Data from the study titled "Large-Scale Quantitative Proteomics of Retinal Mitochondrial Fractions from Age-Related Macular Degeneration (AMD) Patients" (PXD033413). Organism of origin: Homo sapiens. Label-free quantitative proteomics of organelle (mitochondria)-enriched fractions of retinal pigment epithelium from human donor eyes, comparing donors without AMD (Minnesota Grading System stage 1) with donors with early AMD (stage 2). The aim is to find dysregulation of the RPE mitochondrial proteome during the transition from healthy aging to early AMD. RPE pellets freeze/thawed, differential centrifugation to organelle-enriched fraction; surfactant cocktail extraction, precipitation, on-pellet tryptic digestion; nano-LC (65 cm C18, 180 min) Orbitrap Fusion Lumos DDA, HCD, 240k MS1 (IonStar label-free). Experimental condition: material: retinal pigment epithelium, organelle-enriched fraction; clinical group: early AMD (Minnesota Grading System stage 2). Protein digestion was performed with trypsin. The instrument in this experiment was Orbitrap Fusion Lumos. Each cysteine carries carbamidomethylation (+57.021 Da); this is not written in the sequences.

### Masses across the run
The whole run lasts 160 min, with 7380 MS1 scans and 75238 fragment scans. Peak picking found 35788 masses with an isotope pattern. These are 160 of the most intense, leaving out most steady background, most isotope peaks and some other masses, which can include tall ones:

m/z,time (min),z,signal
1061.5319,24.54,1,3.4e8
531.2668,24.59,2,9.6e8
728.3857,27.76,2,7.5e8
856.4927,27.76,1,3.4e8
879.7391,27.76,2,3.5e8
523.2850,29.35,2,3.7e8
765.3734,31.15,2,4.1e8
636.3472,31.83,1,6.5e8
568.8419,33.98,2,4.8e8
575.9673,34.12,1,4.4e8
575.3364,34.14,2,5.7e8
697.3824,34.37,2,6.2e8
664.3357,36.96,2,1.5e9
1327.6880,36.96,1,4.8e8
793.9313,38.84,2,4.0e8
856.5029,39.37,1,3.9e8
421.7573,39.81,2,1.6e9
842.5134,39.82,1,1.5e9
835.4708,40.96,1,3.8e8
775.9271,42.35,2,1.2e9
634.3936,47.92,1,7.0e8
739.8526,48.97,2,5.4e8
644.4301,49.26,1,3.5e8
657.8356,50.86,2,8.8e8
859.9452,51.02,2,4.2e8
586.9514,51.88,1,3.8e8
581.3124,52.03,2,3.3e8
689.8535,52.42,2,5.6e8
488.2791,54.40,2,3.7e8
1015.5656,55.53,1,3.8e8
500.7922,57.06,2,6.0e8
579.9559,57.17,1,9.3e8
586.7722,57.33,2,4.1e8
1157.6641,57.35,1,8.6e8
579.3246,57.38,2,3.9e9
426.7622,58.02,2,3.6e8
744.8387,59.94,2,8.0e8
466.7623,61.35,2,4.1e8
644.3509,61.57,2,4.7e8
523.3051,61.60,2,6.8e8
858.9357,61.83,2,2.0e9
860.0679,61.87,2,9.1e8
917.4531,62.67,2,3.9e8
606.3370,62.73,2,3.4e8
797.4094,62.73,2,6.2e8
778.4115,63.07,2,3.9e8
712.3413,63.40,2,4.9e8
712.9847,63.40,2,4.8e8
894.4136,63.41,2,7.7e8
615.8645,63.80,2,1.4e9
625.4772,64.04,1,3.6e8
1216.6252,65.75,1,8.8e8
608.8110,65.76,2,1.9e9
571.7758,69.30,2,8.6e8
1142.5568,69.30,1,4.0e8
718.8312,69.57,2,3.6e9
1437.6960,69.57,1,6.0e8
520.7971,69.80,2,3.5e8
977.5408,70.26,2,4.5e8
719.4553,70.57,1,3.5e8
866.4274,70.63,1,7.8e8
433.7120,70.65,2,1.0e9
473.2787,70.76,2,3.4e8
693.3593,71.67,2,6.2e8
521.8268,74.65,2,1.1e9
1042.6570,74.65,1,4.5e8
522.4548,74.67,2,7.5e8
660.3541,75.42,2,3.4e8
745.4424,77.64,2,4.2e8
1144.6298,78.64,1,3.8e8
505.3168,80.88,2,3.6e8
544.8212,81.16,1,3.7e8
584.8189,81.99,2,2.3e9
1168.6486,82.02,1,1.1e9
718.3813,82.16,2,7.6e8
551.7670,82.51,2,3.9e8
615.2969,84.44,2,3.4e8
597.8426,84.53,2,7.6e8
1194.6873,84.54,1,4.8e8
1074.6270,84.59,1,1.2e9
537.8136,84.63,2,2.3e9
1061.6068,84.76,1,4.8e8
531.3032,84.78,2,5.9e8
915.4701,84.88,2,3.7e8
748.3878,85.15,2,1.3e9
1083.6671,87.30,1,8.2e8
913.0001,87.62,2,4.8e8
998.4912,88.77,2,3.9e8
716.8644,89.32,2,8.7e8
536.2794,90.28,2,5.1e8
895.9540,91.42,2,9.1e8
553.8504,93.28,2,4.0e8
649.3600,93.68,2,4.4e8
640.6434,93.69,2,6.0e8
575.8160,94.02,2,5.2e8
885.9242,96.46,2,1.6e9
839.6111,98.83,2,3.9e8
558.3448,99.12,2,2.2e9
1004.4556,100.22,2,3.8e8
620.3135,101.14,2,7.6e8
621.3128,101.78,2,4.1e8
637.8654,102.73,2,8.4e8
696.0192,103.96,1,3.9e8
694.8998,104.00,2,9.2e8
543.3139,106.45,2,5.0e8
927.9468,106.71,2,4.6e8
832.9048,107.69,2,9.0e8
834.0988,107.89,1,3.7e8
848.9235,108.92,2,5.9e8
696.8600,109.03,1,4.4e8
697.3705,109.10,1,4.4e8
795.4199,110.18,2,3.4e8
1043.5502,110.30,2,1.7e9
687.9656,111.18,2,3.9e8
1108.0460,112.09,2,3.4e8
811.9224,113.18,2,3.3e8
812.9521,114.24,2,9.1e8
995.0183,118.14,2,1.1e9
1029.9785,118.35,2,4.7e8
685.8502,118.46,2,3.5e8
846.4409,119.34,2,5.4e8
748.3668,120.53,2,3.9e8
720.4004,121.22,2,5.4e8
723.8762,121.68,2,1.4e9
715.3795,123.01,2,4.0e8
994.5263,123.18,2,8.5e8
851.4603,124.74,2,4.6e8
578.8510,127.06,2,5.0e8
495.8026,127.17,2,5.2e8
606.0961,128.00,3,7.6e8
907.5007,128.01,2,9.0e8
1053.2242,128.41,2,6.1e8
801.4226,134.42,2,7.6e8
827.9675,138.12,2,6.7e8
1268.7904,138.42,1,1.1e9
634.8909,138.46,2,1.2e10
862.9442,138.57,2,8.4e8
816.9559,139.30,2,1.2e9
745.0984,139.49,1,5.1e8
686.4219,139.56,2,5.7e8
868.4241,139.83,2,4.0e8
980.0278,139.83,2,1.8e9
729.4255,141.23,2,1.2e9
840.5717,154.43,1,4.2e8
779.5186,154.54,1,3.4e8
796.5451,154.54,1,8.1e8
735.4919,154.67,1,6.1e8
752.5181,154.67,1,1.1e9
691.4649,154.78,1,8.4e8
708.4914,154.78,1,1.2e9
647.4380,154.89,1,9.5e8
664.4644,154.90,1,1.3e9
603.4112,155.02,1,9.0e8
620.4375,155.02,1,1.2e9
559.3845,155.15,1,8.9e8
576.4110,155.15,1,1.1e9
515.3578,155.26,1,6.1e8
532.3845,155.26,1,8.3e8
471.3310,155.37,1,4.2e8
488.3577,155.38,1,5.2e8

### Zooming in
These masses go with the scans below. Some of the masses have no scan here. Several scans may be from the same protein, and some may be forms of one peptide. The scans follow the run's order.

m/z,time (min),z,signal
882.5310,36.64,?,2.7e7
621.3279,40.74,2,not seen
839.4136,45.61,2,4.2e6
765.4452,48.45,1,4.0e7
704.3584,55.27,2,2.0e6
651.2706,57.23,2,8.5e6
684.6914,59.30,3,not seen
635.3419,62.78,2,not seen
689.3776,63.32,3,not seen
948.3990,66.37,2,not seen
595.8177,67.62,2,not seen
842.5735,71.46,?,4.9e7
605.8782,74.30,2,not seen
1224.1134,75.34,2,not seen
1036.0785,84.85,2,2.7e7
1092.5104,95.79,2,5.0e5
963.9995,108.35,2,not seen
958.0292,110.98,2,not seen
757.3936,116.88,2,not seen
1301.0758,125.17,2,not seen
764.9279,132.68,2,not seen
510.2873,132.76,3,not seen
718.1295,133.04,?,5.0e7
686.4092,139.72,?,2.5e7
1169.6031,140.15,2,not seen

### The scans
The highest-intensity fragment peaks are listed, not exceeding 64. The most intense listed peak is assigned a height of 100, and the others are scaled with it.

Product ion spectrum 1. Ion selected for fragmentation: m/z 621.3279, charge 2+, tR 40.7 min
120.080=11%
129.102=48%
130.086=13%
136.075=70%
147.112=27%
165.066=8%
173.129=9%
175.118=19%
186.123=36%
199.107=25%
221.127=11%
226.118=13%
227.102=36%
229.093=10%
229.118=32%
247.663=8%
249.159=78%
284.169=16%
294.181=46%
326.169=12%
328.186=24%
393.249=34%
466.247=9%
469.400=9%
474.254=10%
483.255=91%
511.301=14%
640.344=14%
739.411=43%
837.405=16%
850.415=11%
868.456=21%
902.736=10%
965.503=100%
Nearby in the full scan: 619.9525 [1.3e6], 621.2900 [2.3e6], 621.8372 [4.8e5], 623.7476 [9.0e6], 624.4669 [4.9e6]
Assignment: YIPEVELNHK
Match confidence: high, 99%
Annotated peaks:
mz,ion
965.503,y8
483.255,y8++
249.159,a2
136.075,imm. Y
129.102,y1-H2O
739.411,y6
227.102,int(PE)
229.118,int(EV)
147.112,y1
199.107,int(PE-CO)
868.456,y7
284.169,y2
640.344,y5
511.301,y4
130.086,y1-NH3
326.169,int(PEV)
474.254,y8-H2O++

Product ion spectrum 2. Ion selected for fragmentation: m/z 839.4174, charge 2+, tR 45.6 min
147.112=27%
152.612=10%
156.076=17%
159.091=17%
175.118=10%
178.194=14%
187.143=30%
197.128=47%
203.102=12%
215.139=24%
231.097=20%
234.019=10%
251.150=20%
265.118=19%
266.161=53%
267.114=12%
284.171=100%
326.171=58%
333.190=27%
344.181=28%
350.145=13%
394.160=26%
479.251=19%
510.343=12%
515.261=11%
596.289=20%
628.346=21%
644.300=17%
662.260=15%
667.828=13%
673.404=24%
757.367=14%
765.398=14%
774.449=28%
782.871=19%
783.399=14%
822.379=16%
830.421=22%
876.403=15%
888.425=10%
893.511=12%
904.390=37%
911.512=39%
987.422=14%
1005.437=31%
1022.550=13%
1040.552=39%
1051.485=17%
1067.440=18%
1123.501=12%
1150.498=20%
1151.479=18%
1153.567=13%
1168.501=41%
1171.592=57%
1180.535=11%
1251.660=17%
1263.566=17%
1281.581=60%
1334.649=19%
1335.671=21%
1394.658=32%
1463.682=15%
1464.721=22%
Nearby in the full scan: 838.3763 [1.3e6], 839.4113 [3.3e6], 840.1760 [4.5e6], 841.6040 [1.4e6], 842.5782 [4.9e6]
Assignment: LTEYMEHTYLIHK
Match confidence: high, 99%
Annotated peaks:
mz,ion
284.171,y2
1281.581,b10
326.171,b3-H2O
1171.592,y9
266.161,y2-H2O
197.128,b2-H2O
1168.501,b9
1040.552,y8
911.512,y7
904.390,b7
1394.658,b11
1005.437,b8
187.143,a2
344.181,b3
774.449,y6
147.112,y1
394.160,int(TEY)
215.139,b2
673.404,y5
830.421,prec-H2O++
1150.498,b9-H2O
251.150,int(IH)
231.097,int(TE)
782.871,y12++
265.118,int(TY)
1334.649,y10
1263.566,b10-H2O
1463.682,y11
757.367,b12-H2O++
987.422,b8-H2O
1153.567,y9-H2O
667.828,y10++
1022.550,y8-H2O
510.343,y4
203.102,int(TE-CO)
893.511,y7-H2O
515.261,int(HTYL)

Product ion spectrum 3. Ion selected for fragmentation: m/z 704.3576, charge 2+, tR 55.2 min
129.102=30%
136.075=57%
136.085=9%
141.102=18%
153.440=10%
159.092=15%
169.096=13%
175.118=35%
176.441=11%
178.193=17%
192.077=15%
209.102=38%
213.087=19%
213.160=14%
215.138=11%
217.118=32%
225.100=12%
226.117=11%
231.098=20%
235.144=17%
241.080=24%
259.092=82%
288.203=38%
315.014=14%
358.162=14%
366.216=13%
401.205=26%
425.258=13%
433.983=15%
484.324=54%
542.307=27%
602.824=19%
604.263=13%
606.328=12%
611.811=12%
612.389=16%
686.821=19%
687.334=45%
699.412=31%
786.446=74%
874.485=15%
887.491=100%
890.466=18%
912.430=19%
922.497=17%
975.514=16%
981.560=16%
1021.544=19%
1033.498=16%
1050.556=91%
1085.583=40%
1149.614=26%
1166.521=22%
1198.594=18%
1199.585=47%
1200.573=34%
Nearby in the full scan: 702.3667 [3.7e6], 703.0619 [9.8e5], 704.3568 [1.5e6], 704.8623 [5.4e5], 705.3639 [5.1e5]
Assignment: EEVYTSSQPLRV
Match confidence: high, 99%
Annotated peaks:
mz,ion
887.491,y8
1050.556,y9
259.092,b2
786.446,y7
136.075,imm. Y
484.324,y4
699.412,y6
1149.614,y10
241.080,b2-H2O
231.098,a2
612.389,y5
358.162,b3
604.263,b5-H2O
226.117,int(QP)

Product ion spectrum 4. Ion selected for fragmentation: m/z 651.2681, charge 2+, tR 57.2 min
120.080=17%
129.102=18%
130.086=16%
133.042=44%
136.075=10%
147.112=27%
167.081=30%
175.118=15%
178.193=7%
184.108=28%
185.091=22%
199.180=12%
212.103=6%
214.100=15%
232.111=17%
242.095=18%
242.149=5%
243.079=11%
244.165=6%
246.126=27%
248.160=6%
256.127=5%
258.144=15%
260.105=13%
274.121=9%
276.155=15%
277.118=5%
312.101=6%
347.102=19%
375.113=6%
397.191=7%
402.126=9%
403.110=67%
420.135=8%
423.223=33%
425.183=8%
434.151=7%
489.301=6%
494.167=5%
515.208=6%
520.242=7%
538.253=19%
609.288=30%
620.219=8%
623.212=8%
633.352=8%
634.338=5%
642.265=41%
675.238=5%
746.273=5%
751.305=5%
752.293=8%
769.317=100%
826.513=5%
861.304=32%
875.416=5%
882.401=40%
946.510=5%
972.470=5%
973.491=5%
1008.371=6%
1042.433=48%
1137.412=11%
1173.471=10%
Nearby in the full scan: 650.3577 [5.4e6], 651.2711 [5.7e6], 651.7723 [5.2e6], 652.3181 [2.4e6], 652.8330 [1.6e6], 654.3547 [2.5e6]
Assignment: QMCICADFEK
Match confidence: high, 99%
Annotated peaks:
mz,ion
769.317,y6
403.110,b3-NH3
1042.433,y8
133.042,imm. C(cam)
642.265,prec-H2O++
882.401,y7
423.223,y3
861.304,b7-H2O
609.288,y5
147.112,y1
246.126,int(CI-CO)
538.253,y4
347.102,int(CAD)
129.102,y1-H2O
242.095,b2-H2O
232.111,a2
120.080,imm. F
130.086,y1-NH3
258.144,y2-H2O
276.155,y2
260.105,b2
243.079,b2-NH3
1137.412,b9-H2O
1173.471,y9
402.126,b3-H2O
274.121,int(CI)
420.135,b3
752.293,y6-NH3
520.242,y4-H2O
434.151,int(CIC)
515.208,b4-H2O
1008.371,b8-H2O
675.238,b5-H2O
277.118,int(FE)
746.273,b6-H2O
751.305,y6-H2O
494.167,int(CADF)

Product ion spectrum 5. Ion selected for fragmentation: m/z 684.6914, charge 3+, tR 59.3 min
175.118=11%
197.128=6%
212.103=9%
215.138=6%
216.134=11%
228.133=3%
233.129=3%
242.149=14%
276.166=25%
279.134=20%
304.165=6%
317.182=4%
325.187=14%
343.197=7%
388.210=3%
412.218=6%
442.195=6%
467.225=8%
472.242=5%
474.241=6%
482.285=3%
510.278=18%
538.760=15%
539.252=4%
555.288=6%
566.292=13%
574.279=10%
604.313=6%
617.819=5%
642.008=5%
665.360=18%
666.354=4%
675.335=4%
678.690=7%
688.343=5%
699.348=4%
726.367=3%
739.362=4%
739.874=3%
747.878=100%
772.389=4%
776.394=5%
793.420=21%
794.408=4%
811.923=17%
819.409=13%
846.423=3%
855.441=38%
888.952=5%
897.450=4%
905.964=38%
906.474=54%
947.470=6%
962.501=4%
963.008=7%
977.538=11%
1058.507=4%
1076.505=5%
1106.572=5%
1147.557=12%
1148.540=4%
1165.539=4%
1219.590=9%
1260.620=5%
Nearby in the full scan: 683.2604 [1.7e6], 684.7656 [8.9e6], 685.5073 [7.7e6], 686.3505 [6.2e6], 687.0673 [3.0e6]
Assignment: GALTSKPYAFTARPWETR
Match confidence: high, 99%
Annotated peaks:
mz,ion
747.878,y12++
855.441,y14++
905.964,y15++
276.166,y2
811.923,y13++
242.149,b3
325.187,b4-H2O
175.118,y1
216.134,int(SK)
343.197,b4
963.008,y16++ 13C
678.690,prec-H2O+++
412.218,b5-H2O
215.138,int(LT)
197.128,int(LT-H2O)
604.313,y15+++
642.008,y16+++
888.952,b16++
688.343,y5
617.819,y10++
739.362,y12-NH3++
962.501,y16++
317.182,int(TSK)
699.348,y11++
897.450,y15-NH3++

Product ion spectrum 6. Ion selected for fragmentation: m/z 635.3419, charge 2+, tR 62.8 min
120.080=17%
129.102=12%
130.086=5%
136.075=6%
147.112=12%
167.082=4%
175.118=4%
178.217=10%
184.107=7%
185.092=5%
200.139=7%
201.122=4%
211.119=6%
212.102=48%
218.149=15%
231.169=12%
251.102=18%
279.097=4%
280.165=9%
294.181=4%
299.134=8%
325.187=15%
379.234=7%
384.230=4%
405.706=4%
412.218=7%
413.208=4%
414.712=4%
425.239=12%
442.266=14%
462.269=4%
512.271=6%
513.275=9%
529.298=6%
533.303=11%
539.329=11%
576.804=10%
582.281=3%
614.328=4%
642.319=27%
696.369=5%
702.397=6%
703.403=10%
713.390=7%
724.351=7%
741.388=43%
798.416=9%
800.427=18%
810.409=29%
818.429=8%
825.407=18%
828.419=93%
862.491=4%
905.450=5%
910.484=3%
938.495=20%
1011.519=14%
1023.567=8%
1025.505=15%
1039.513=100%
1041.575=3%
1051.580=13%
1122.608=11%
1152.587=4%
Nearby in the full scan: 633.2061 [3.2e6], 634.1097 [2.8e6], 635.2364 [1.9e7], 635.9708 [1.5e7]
Assignment: NRLEEVSPNLV
Match confidence: high, 99%
Annotated peaks:
mz,ion
1039.513,b9
828.419,b7
212.102,int(PN)
741.388,b6
810.409,b7-H2O
642.319,b5
800.427,a7
325.187,int(PNL)
442.266,y4
1011.519,a9
231.169,y2
425.239,y4-NH3
576.804,b10++
513.275,b4
299.134,int(SPN)
412.218,int(SPNL)
184.107,int(PN-CO)
713.390,a6
724.351,b6-NH3
512.271,y5-NH3
529.298,y5
185.092,int(SP)
1152.587,b10
414.712,b7++
614.328,a5
384.230,b3
405.706,b7-H2O++
167.082,int(SP-H2O)

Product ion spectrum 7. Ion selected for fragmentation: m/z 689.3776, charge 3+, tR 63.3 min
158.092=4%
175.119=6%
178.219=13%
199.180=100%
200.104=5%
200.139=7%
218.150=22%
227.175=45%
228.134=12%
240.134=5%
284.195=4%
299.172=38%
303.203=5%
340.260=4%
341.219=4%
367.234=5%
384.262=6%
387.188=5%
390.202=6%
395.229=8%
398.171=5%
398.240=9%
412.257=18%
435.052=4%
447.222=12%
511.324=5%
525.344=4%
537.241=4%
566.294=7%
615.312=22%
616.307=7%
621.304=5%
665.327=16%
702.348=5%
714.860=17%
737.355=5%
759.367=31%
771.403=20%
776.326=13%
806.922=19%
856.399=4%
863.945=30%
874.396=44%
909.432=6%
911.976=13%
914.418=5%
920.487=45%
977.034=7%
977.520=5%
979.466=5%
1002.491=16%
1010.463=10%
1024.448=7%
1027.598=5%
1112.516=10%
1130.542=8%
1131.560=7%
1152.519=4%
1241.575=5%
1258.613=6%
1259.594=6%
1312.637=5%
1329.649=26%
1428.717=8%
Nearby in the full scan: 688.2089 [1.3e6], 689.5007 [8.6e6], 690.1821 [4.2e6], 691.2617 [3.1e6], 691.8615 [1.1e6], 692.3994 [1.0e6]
Assignment: IILNALVAQQKN[+0.9840]GSPAGGDAK
Match confidence: high, 99%
Annotated peaks:
mz,ion
199.180,a2
227.175,b2
920.487,y19++
874.396,y10
299.172,int(LNA)
759.367,y9
863.945,y18++
1329.649,y14
218.150,y2
615.312,y7
771.403,y16++
806.922,y17++
412.257,int(ILNA)
714.860,y15++
1002.491,y11
665.327,y14++
911.976,y19-NH3++
228.134,int(LN)
447.222,y5
398.240,int(NALV)
1428.717,y15
1130.542,y12
977.034,y20++
200.139,y2-H2O
1258.613,y13
390.202,y4
398.171,int(PAGGD)
200.104,int(AQ)
1241.575,y13-NH3
702.348,y8
525.344,b5
341.219,int(ILN)
340.260,b3

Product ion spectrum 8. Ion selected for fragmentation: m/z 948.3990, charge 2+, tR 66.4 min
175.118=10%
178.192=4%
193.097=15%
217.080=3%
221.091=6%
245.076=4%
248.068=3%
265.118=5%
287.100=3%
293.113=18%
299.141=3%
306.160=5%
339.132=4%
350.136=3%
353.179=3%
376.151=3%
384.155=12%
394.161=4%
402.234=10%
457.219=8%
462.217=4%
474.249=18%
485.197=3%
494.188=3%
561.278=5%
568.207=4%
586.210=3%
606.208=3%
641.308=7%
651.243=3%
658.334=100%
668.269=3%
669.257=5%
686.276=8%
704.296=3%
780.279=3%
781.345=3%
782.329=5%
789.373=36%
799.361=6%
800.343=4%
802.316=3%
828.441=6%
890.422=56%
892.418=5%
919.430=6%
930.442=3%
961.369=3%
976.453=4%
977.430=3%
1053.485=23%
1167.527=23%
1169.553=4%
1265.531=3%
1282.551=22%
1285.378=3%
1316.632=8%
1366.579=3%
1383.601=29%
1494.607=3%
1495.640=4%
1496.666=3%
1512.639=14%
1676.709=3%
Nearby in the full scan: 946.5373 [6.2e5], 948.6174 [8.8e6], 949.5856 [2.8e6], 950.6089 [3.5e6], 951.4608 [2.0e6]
Assignment: GYYETDNYTMPSPAMR
Match confidence: high, 99%
Annotated peaks:
mz,ion
658.334,y6
890.422,y8
789.373,y7
1383.601,y12
1053.485,y9
1167.527,y10
1282.551,y11
293.113,int(YE)
474.249,y4
193.097,a2
1512.639,y13
384.155,b3
175.118,y1
457.219,y4-NH3
641.308,y6-NH3
221.091,b2
265.118,int(YT)
561.278,y5
306.160,y2
394.161,int(YET)
376.151,int(YET-H2O)
353.179,int(PSPA)
494.188,int(TDNY)
1265.531,y11-NH3
1366.579,y12-NH3
217.080,int(TD)

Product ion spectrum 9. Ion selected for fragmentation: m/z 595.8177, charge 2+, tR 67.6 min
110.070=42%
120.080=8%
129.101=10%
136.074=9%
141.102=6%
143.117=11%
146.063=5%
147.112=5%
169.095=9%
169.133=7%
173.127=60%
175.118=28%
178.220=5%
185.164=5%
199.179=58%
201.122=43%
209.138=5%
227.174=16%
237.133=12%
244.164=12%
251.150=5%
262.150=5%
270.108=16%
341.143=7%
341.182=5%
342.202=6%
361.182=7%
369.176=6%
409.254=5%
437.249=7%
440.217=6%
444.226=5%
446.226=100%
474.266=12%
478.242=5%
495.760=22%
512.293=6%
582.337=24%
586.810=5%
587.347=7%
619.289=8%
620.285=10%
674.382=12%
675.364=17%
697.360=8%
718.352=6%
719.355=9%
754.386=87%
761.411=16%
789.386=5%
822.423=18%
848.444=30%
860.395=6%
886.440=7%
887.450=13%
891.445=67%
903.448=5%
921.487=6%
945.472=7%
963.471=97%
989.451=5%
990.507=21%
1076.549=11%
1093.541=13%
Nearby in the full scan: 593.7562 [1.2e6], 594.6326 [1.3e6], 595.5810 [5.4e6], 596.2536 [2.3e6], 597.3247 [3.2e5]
Assignment: SLVHGDFFIR
Match confidence: high, 99%
Annotated peaks:
mz,ion
446.226,y7++
754.386,y6
891.445,y7
173.127,a2
201.122,b2
110.070,imm. H
175.118,y1
582.337,y4
495.760,y8++
990.507,y8
237.133,int(VH)
697.360,y5
120.080,imm. F
437.249,b4
209.138,int(VH-CO)
409.254,a4
586.810,prec-H2O++

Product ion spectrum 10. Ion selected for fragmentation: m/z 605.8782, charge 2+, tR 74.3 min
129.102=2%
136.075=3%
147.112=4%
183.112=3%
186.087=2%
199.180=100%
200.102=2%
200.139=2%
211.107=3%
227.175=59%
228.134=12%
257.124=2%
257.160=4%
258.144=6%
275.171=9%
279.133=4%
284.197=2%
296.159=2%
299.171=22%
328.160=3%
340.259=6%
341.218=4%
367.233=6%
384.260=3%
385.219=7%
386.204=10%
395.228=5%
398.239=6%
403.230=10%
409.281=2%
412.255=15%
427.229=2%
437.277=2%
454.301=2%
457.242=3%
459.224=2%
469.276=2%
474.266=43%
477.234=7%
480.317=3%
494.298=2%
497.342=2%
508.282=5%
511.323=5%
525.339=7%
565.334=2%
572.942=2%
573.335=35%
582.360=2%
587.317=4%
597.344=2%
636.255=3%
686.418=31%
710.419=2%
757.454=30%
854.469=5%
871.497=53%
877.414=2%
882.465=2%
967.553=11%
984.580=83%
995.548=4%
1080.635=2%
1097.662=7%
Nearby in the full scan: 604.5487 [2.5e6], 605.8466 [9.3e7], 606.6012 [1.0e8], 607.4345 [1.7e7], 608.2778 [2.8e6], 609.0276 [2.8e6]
Relative to scan 7, the neutral mass is about 855.37 Da lighter. Recurring here: scan 7's b2, b3 and b5. Shifted by that mass: that scan's y12 to 275.171 (y2 here), y15 to 573.335 (y5 here).
Assignment: IILNALVAQQK
Match confidence: high, 99%
Annotated peaks:
mz,ion
199.180,a2
984.580,y9
227.175,b2
871.497,y8
474.266,y4
573.335,y5
686.418,y6
757.454,y7
299.171,int(LNA)
412.255,int(ILNA)
228.134,int(LN)
967.553,y9-NH3
403.230,y3
386.204,y3-NH3
275.171,y2
385.219,y3-H2O
1097.662,y10
525.339,b5
398.239,int(NALV)
258.144,y2-NH3
340.259,b3
854.469,y8-NH3
257.160,y2-H2O
341.218,int(ILN)
147.112,y1
457.242,y4-NH3
328.160,int(AQQ)
129.102,y1-H2O
200.102,int(AQ)
284.197,int(ALV)
427.229,int(VAQQ)
200.139,int(LN-CO)
1080.635,y10-NH3
257.124,int(QQ)
454.301,b4
186.087,int(NA)
437.277,b4-NH3
497.342,a5

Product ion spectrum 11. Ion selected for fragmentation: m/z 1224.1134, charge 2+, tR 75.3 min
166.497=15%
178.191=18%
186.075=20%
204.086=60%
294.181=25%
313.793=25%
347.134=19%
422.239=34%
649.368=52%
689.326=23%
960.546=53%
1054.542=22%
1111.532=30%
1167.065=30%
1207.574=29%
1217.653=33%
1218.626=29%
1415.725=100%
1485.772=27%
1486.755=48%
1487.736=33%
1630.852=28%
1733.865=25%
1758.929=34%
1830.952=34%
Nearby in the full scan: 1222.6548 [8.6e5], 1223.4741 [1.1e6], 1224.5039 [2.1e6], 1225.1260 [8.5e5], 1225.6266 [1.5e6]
Assignment: GTMSLQAGASKPDENPTINLQFK
Match confidence: fairly high, 90%
Annotated peaks:
mz,ion
1415.725,y12
960.546,y8
649.368,y5
1758.929,y16
422.239,y3
1630.852,y14
294.181,y2
689.326,b7

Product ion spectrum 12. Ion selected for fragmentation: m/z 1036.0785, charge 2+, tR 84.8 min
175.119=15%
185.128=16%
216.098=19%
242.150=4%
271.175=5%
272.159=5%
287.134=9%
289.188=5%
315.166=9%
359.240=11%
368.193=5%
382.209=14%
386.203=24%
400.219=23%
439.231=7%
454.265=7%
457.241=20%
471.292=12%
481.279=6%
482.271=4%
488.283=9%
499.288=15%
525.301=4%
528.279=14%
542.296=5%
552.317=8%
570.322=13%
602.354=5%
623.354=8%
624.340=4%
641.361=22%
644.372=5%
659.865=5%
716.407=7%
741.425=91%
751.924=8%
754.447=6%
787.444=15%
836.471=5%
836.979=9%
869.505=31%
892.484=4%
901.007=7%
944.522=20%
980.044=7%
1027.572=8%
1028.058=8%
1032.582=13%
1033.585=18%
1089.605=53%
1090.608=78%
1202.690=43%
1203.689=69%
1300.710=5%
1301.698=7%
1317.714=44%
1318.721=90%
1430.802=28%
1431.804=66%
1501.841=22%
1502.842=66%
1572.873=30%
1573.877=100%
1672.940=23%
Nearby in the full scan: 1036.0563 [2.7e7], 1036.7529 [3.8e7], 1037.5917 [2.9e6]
Assignment: IASQVAALDLGYKPGVEAIR
Match confidence: high, 99%
Annotated peaks:
mz,ion
741.425,y7
1089.605,y10
1317.714,y12
1202.690,y11
1572.873,y15
1430.802,y13
386.203,int(ASQV)
400.219,b4
641.361,b7
1501.841,y14
216.098,int(SQ)
185.128,b2
175.119,y1
499.288,b5
382.209,b4-H2O
570.322,b6
1032.582,y9
471.292,a5
359.240,y3
287.134,int(ASQ)
488.283,y4
836.979,y16++ 13C
315.166,int(SQV)
1027.572,prec-NH3++
552.317,b6-H2O
623.354,b7-H2O
754.447,b8
481.279,b5-H2O
272.159,b3
271.175,y2-NH3
836.471,y16++
644.372,y6
242.150,int(VAA)
624.340,b7-NH3
892.484,b18++

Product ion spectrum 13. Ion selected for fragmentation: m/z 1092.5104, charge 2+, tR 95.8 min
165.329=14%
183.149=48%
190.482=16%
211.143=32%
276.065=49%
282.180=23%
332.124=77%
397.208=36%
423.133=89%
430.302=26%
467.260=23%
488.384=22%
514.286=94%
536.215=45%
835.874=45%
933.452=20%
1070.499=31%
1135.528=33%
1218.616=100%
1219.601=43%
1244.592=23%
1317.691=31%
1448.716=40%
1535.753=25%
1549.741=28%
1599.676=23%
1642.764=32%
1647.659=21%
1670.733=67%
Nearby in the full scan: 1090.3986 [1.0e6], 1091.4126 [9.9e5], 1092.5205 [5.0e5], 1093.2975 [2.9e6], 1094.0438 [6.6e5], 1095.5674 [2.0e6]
Assignment: DCFIIYQGHHGDVGAPIADV
Match confidence: fairly high, 90%
Annotated peaks:
mz,ion
514.286,y5
423.133,b3
1670.733,b15
276.065,b2
536.215,b4
835.874,b15++
397.208,int(PIAD)
1599.676,b14
1244.592,y13
282.180,int(API)

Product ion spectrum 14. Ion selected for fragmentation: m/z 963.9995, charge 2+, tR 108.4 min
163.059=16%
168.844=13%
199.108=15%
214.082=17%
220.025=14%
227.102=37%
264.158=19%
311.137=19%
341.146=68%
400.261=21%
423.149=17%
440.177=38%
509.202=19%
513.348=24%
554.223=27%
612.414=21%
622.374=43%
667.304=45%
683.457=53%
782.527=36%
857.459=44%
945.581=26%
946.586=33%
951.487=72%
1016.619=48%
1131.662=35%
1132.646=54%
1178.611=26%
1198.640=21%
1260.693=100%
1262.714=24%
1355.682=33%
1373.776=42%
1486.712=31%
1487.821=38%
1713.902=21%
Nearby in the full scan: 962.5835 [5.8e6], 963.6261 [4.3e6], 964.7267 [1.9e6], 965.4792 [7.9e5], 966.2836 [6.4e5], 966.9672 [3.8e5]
Assignment: [+42.0106]-GNPENIEDAYVAVIRPK
Match confidence: high, 99%
Annotated peaks:
mz,ion
1260.693,y11
341.146,int(NPE)
683.457,y6
1016.619,y9
667.304,b6
857.459,y15++
1373.776,y12
440.177,b4
1487.821,y13
227.102,int(PE)
782.527,y7
1131.662,y10
554.223,b5
945.581,y8
513.348,y4
1713.902,y15
612.414,y5
400.261,y3
311.137,b3
214.082,b2
423.149,b4-NH3
199.108,int(PE-CO)

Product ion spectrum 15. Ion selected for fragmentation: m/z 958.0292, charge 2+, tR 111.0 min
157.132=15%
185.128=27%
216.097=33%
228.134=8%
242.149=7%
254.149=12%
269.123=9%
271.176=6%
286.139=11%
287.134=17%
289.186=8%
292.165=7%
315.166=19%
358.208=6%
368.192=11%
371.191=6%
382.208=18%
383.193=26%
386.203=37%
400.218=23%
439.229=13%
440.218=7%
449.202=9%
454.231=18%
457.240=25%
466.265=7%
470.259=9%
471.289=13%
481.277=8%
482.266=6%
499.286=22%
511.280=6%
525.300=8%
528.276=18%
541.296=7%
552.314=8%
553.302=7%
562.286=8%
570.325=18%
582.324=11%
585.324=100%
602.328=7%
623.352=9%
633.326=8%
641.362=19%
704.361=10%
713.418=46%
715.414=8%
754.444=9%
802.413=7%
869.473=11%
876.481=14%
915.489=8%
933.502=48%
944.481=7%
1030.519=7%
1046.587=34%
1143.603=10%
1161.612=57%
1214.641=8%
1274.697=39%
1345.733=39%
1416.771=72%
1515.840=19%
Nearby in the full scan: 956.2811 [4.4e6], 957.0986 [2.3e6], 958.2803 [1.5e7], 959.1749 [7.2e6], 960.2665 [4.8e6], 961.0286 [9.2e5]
Compared with scan 12, this peptide measures about 156.10 Da lighter. The peaks in common include that scan's b2, b4, b5, b6, b7 and b8. Shifted by that mass: that scan's y7 to 585.324 (y6 here), y9 to 876.481 (y8 here), y10 to 933.502 (y9 here), y11 to 1046.587 (y10 here), y12 to 1161.612 (y11 here).
Assignment: IASQVAALDLGYKPGVEAI
Match confidence: high, 99%
Annotated peaks:
mz,ion
585.324,y6
1416.771,y14
1161.612,y11
933.502,y9
713.418,y7
1274.697,y12
1345.733,y13
386.203,int(ASQV)
1046.587,y10
216.097,int(SQ)
185.128,b2
383.193,b4-NH3
400.218,b4
499.286,b5
1515.840,y15
641.362,b7
315.166,int(SQV)
454.231,int(PGVEA)
570.325,b6
382.208,b4-H2O
287.134,int(ASQ)
157.132,a2
876.481,y8
471.289,a5
254.149,b3-H2O
869.473,b9
286.139,int(DLG)
1143.603,y11-H2O
449.202,int(DLGY)
754.444,b8
269.123,int(ASQ-H2O)
470.259,y5-H2O
623.352,b7-H2O
552.314,b6-H2O
481.277,b5-H2O
915.489,y9-H2O
228.134,int(QV)
242.149,int(VAA)
553.302,b6-NH3
292.165,int(YK)
371.191,int(AALD)

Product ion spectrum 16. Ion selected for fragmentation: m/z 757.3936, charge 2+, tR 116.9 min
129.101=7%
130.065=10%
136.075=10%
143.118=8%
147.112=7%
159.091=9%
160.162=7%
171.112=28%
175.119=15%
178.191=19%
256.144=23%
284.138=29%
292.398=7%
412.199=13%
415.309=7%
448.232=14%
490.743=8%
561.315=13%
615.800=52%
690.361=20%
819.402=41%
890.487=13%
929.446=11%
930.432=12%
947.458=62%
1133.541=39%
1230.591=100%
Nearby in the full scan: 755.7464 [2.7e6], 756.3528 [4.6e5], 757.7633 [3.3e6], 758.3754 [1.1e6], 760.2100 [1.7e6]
Assignment: VALPWQEELCLR
Match confidence: high, 99%
Annotated peaks:
mz,ion
1230.591,y9
947.458,y7
615.800,y9++
819.402,y6
1133.541,y8
284.138,int(PW)
171.112,b2
256.144,int(PW-CO)
690.361,y5
175.119,y1
448.232,y3
561.315,y4
412.199,int(PWQ)
930.432,y7-NH3
929.446,y7-H2O
159.091,imm. W
143.118,a2

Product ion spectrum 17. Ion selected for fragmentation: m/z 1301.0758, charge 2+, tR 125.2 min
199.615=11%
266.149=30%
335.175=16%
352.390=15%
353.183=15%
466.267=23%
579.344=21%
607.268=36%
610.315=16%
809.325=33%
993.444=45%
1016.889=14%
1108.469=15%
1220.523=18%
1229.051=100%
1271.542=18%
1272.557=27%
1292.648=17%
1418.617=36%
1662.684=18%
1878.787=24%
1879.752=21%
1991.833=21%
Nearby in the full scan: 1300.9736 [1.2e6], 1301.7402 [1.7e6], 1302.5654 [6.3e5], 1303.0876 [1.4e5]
Assignment: GSPPASILSEDEFYDALSDSESER
Match confidence: fairly high, 90%
Annotated peaks:
mz,ion
1229.051,y22++
993.444,y9
607.268,y5
1418.617,y12
809.325,y7
266.149,int(PPA)
1272.557,y23++
1878.787,y16
466.267,int(PPASI)
1991.833,y17
1662.684,y14
1271.542,y11
1220.523,y22-NH3++
610.315,b7
353.183,int(SPPA)
1108.469,y10

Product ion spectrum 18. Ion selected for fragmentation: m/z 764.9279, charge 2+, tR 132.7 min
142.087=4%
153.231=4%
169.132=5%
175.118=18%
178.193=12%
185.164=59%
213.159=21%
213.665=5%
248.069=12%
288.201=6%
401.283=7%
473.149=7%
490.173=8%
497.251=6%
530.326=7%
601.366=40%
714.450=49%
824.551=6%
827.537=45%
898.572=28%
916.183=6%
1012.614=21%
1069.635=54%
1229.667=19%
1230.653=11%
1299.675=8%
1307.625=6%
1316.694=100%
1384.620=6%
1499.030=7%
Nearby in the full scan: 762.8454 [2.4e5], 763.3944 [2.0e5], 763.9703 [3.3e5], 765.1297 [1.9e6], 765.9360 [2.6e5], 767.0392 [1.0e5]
Assignment: IVSCGNAIIAELLR
Match confidence: high, 99%
Annotated peaks:
mz,ion
1316.694,y12
185.164,a2
1069.635,y10
714.450,y6
827.537,y7
601.366,y5
898.572,y8
1012.614,y9
213.159,b2
1229.667,y11
175.118,y1
248.069,int(SC)
1299.675,y12-NH3
530.326,y4
401.283,y3
288.201,y2

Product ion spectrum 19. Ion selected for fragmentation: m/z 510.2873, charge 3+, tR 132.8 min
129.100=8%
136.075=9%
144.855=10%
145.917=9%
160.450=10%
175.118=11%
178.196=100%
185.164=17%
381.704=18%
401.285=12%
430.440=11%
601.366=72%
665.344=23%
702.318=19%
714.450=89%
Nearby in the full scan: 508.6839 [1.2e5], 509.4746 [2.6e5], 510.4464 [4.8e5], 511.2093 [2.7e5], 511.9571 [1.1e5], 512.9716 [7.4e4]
Same neutral mass as scan 18, at another charge and at about the same time. Shared peaks include that scan's y1, y3, y5 and y6.
Assignment: IVSCGNAIIAELLR
Match confidence: fairly high, 90%
Annotated peaks:
mz,ion
714.450,y6
601.366,y5
702.318,b7
185.164,a2
401.285,y3
175.118,y1

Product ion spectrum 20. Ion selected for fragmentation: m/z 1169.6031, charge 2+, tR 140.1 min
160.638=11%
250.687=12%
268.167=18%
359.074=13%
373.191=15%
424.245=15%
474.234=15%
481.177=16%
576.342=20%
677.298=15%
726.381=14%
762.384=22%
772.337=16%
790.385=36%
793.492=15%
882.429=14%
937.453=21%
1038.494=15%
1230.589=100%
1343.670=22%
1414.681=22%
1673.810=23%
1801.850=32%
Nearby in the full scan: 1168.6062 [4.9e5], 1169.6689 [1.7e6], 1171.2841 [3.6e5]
Assignment: GLPVAVQCVALPWQEELCLR
Match confidence: fairly high, 90%
Annotated peaks:
mz,ion
1230.589,y9
1801.850,y14
1673.810,y13
1343.670,y10
268.167,b3

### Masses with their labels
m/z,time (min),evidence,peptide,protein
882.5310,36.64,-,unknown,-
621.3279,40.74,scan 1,YIPEVELNHK,TRIM25
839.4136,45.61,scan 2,LTEYMEHTYLIHK,OSBPL1A
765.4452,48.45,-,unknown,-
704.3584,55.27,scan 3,EEVYTSSQPLRV,FAAH
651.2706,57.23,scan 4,QMCICADFEK,DARS1
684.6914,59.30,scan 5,GALTSKPYAFTARPWETR,NDUFS1
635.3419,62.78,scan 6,NRLEEVSPNLV,NDUFS1
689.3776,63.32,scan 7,IILNALVAQQKN[+0.9840]GSPAGGDAK,LPGAT1
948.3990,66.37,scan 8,GYYETDNYTMPSPAMR,FAAH
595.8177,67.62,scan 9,SLVHGDFFIR,LPGAT1
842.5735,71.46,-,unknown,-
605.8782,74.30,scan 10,IILNALVAQQK,LPGAT1
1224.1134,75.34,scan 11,GTMSLQAGASKPDENPTINLQFK,AP3M2
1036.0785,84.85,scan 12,IASQVAALDLGYKPGVEAIR,NDUFS1
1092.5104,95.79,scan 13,DCFIIYQGHHGDVGAPIADV,NDUFS1
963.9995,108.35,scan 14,[+42.0106]-GNPENIEDAYVAVIRPK,KRIT1
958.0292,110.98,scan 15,IASQVAALDLGYKPGVEAI,NDUFS1
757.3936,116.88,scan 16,VALPWQEELCLR,FAAH
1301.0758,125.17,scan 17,GSPPASILSEDEFYDALSDSESER,OSBPL1A
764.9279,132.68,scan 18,IVSCGNAIIAELLR,WASHC5
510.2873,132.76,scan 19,IVSCGNAIIAELLR,WASHC5
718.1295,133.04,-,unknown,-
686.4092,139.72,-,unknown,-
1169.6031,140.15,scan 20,GLPVAVQCVALPWQEELCLR,FAAH

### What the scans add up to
- Scans 2 and 17: 2 peptides of Oxysterol-binding protein-related protein 1 (OSBPL1A, Q9BXW6). These scans cover residues 464-487 and 580-592 of its 950 residues.
- Scans 3, 8, 16 and 20: 4 peptides of Fatty-acid amide hydrolase 1 (FAAH, O00519). These scans cover residues 316-343 and 544-563 of its 579 residues.
- Scans 5, 6, 12, 13 and 15: 5 peptides of NADH-ubiquinone oxidoreductase 75 kDa subunit, mitochondrial (NDUFS1, P28331). These scans cover residues 229-246, 519-538, 563-582 and 644-654 of its 727 residues.
- Scans 7, 9 and 10: 3 peptides of Acyl-CoA:lysophosphatidylglycerol acyltransferase 1 (LPGAT1, Q92604). These scans cover residues 141-150 and 220-240 of its 370 residues.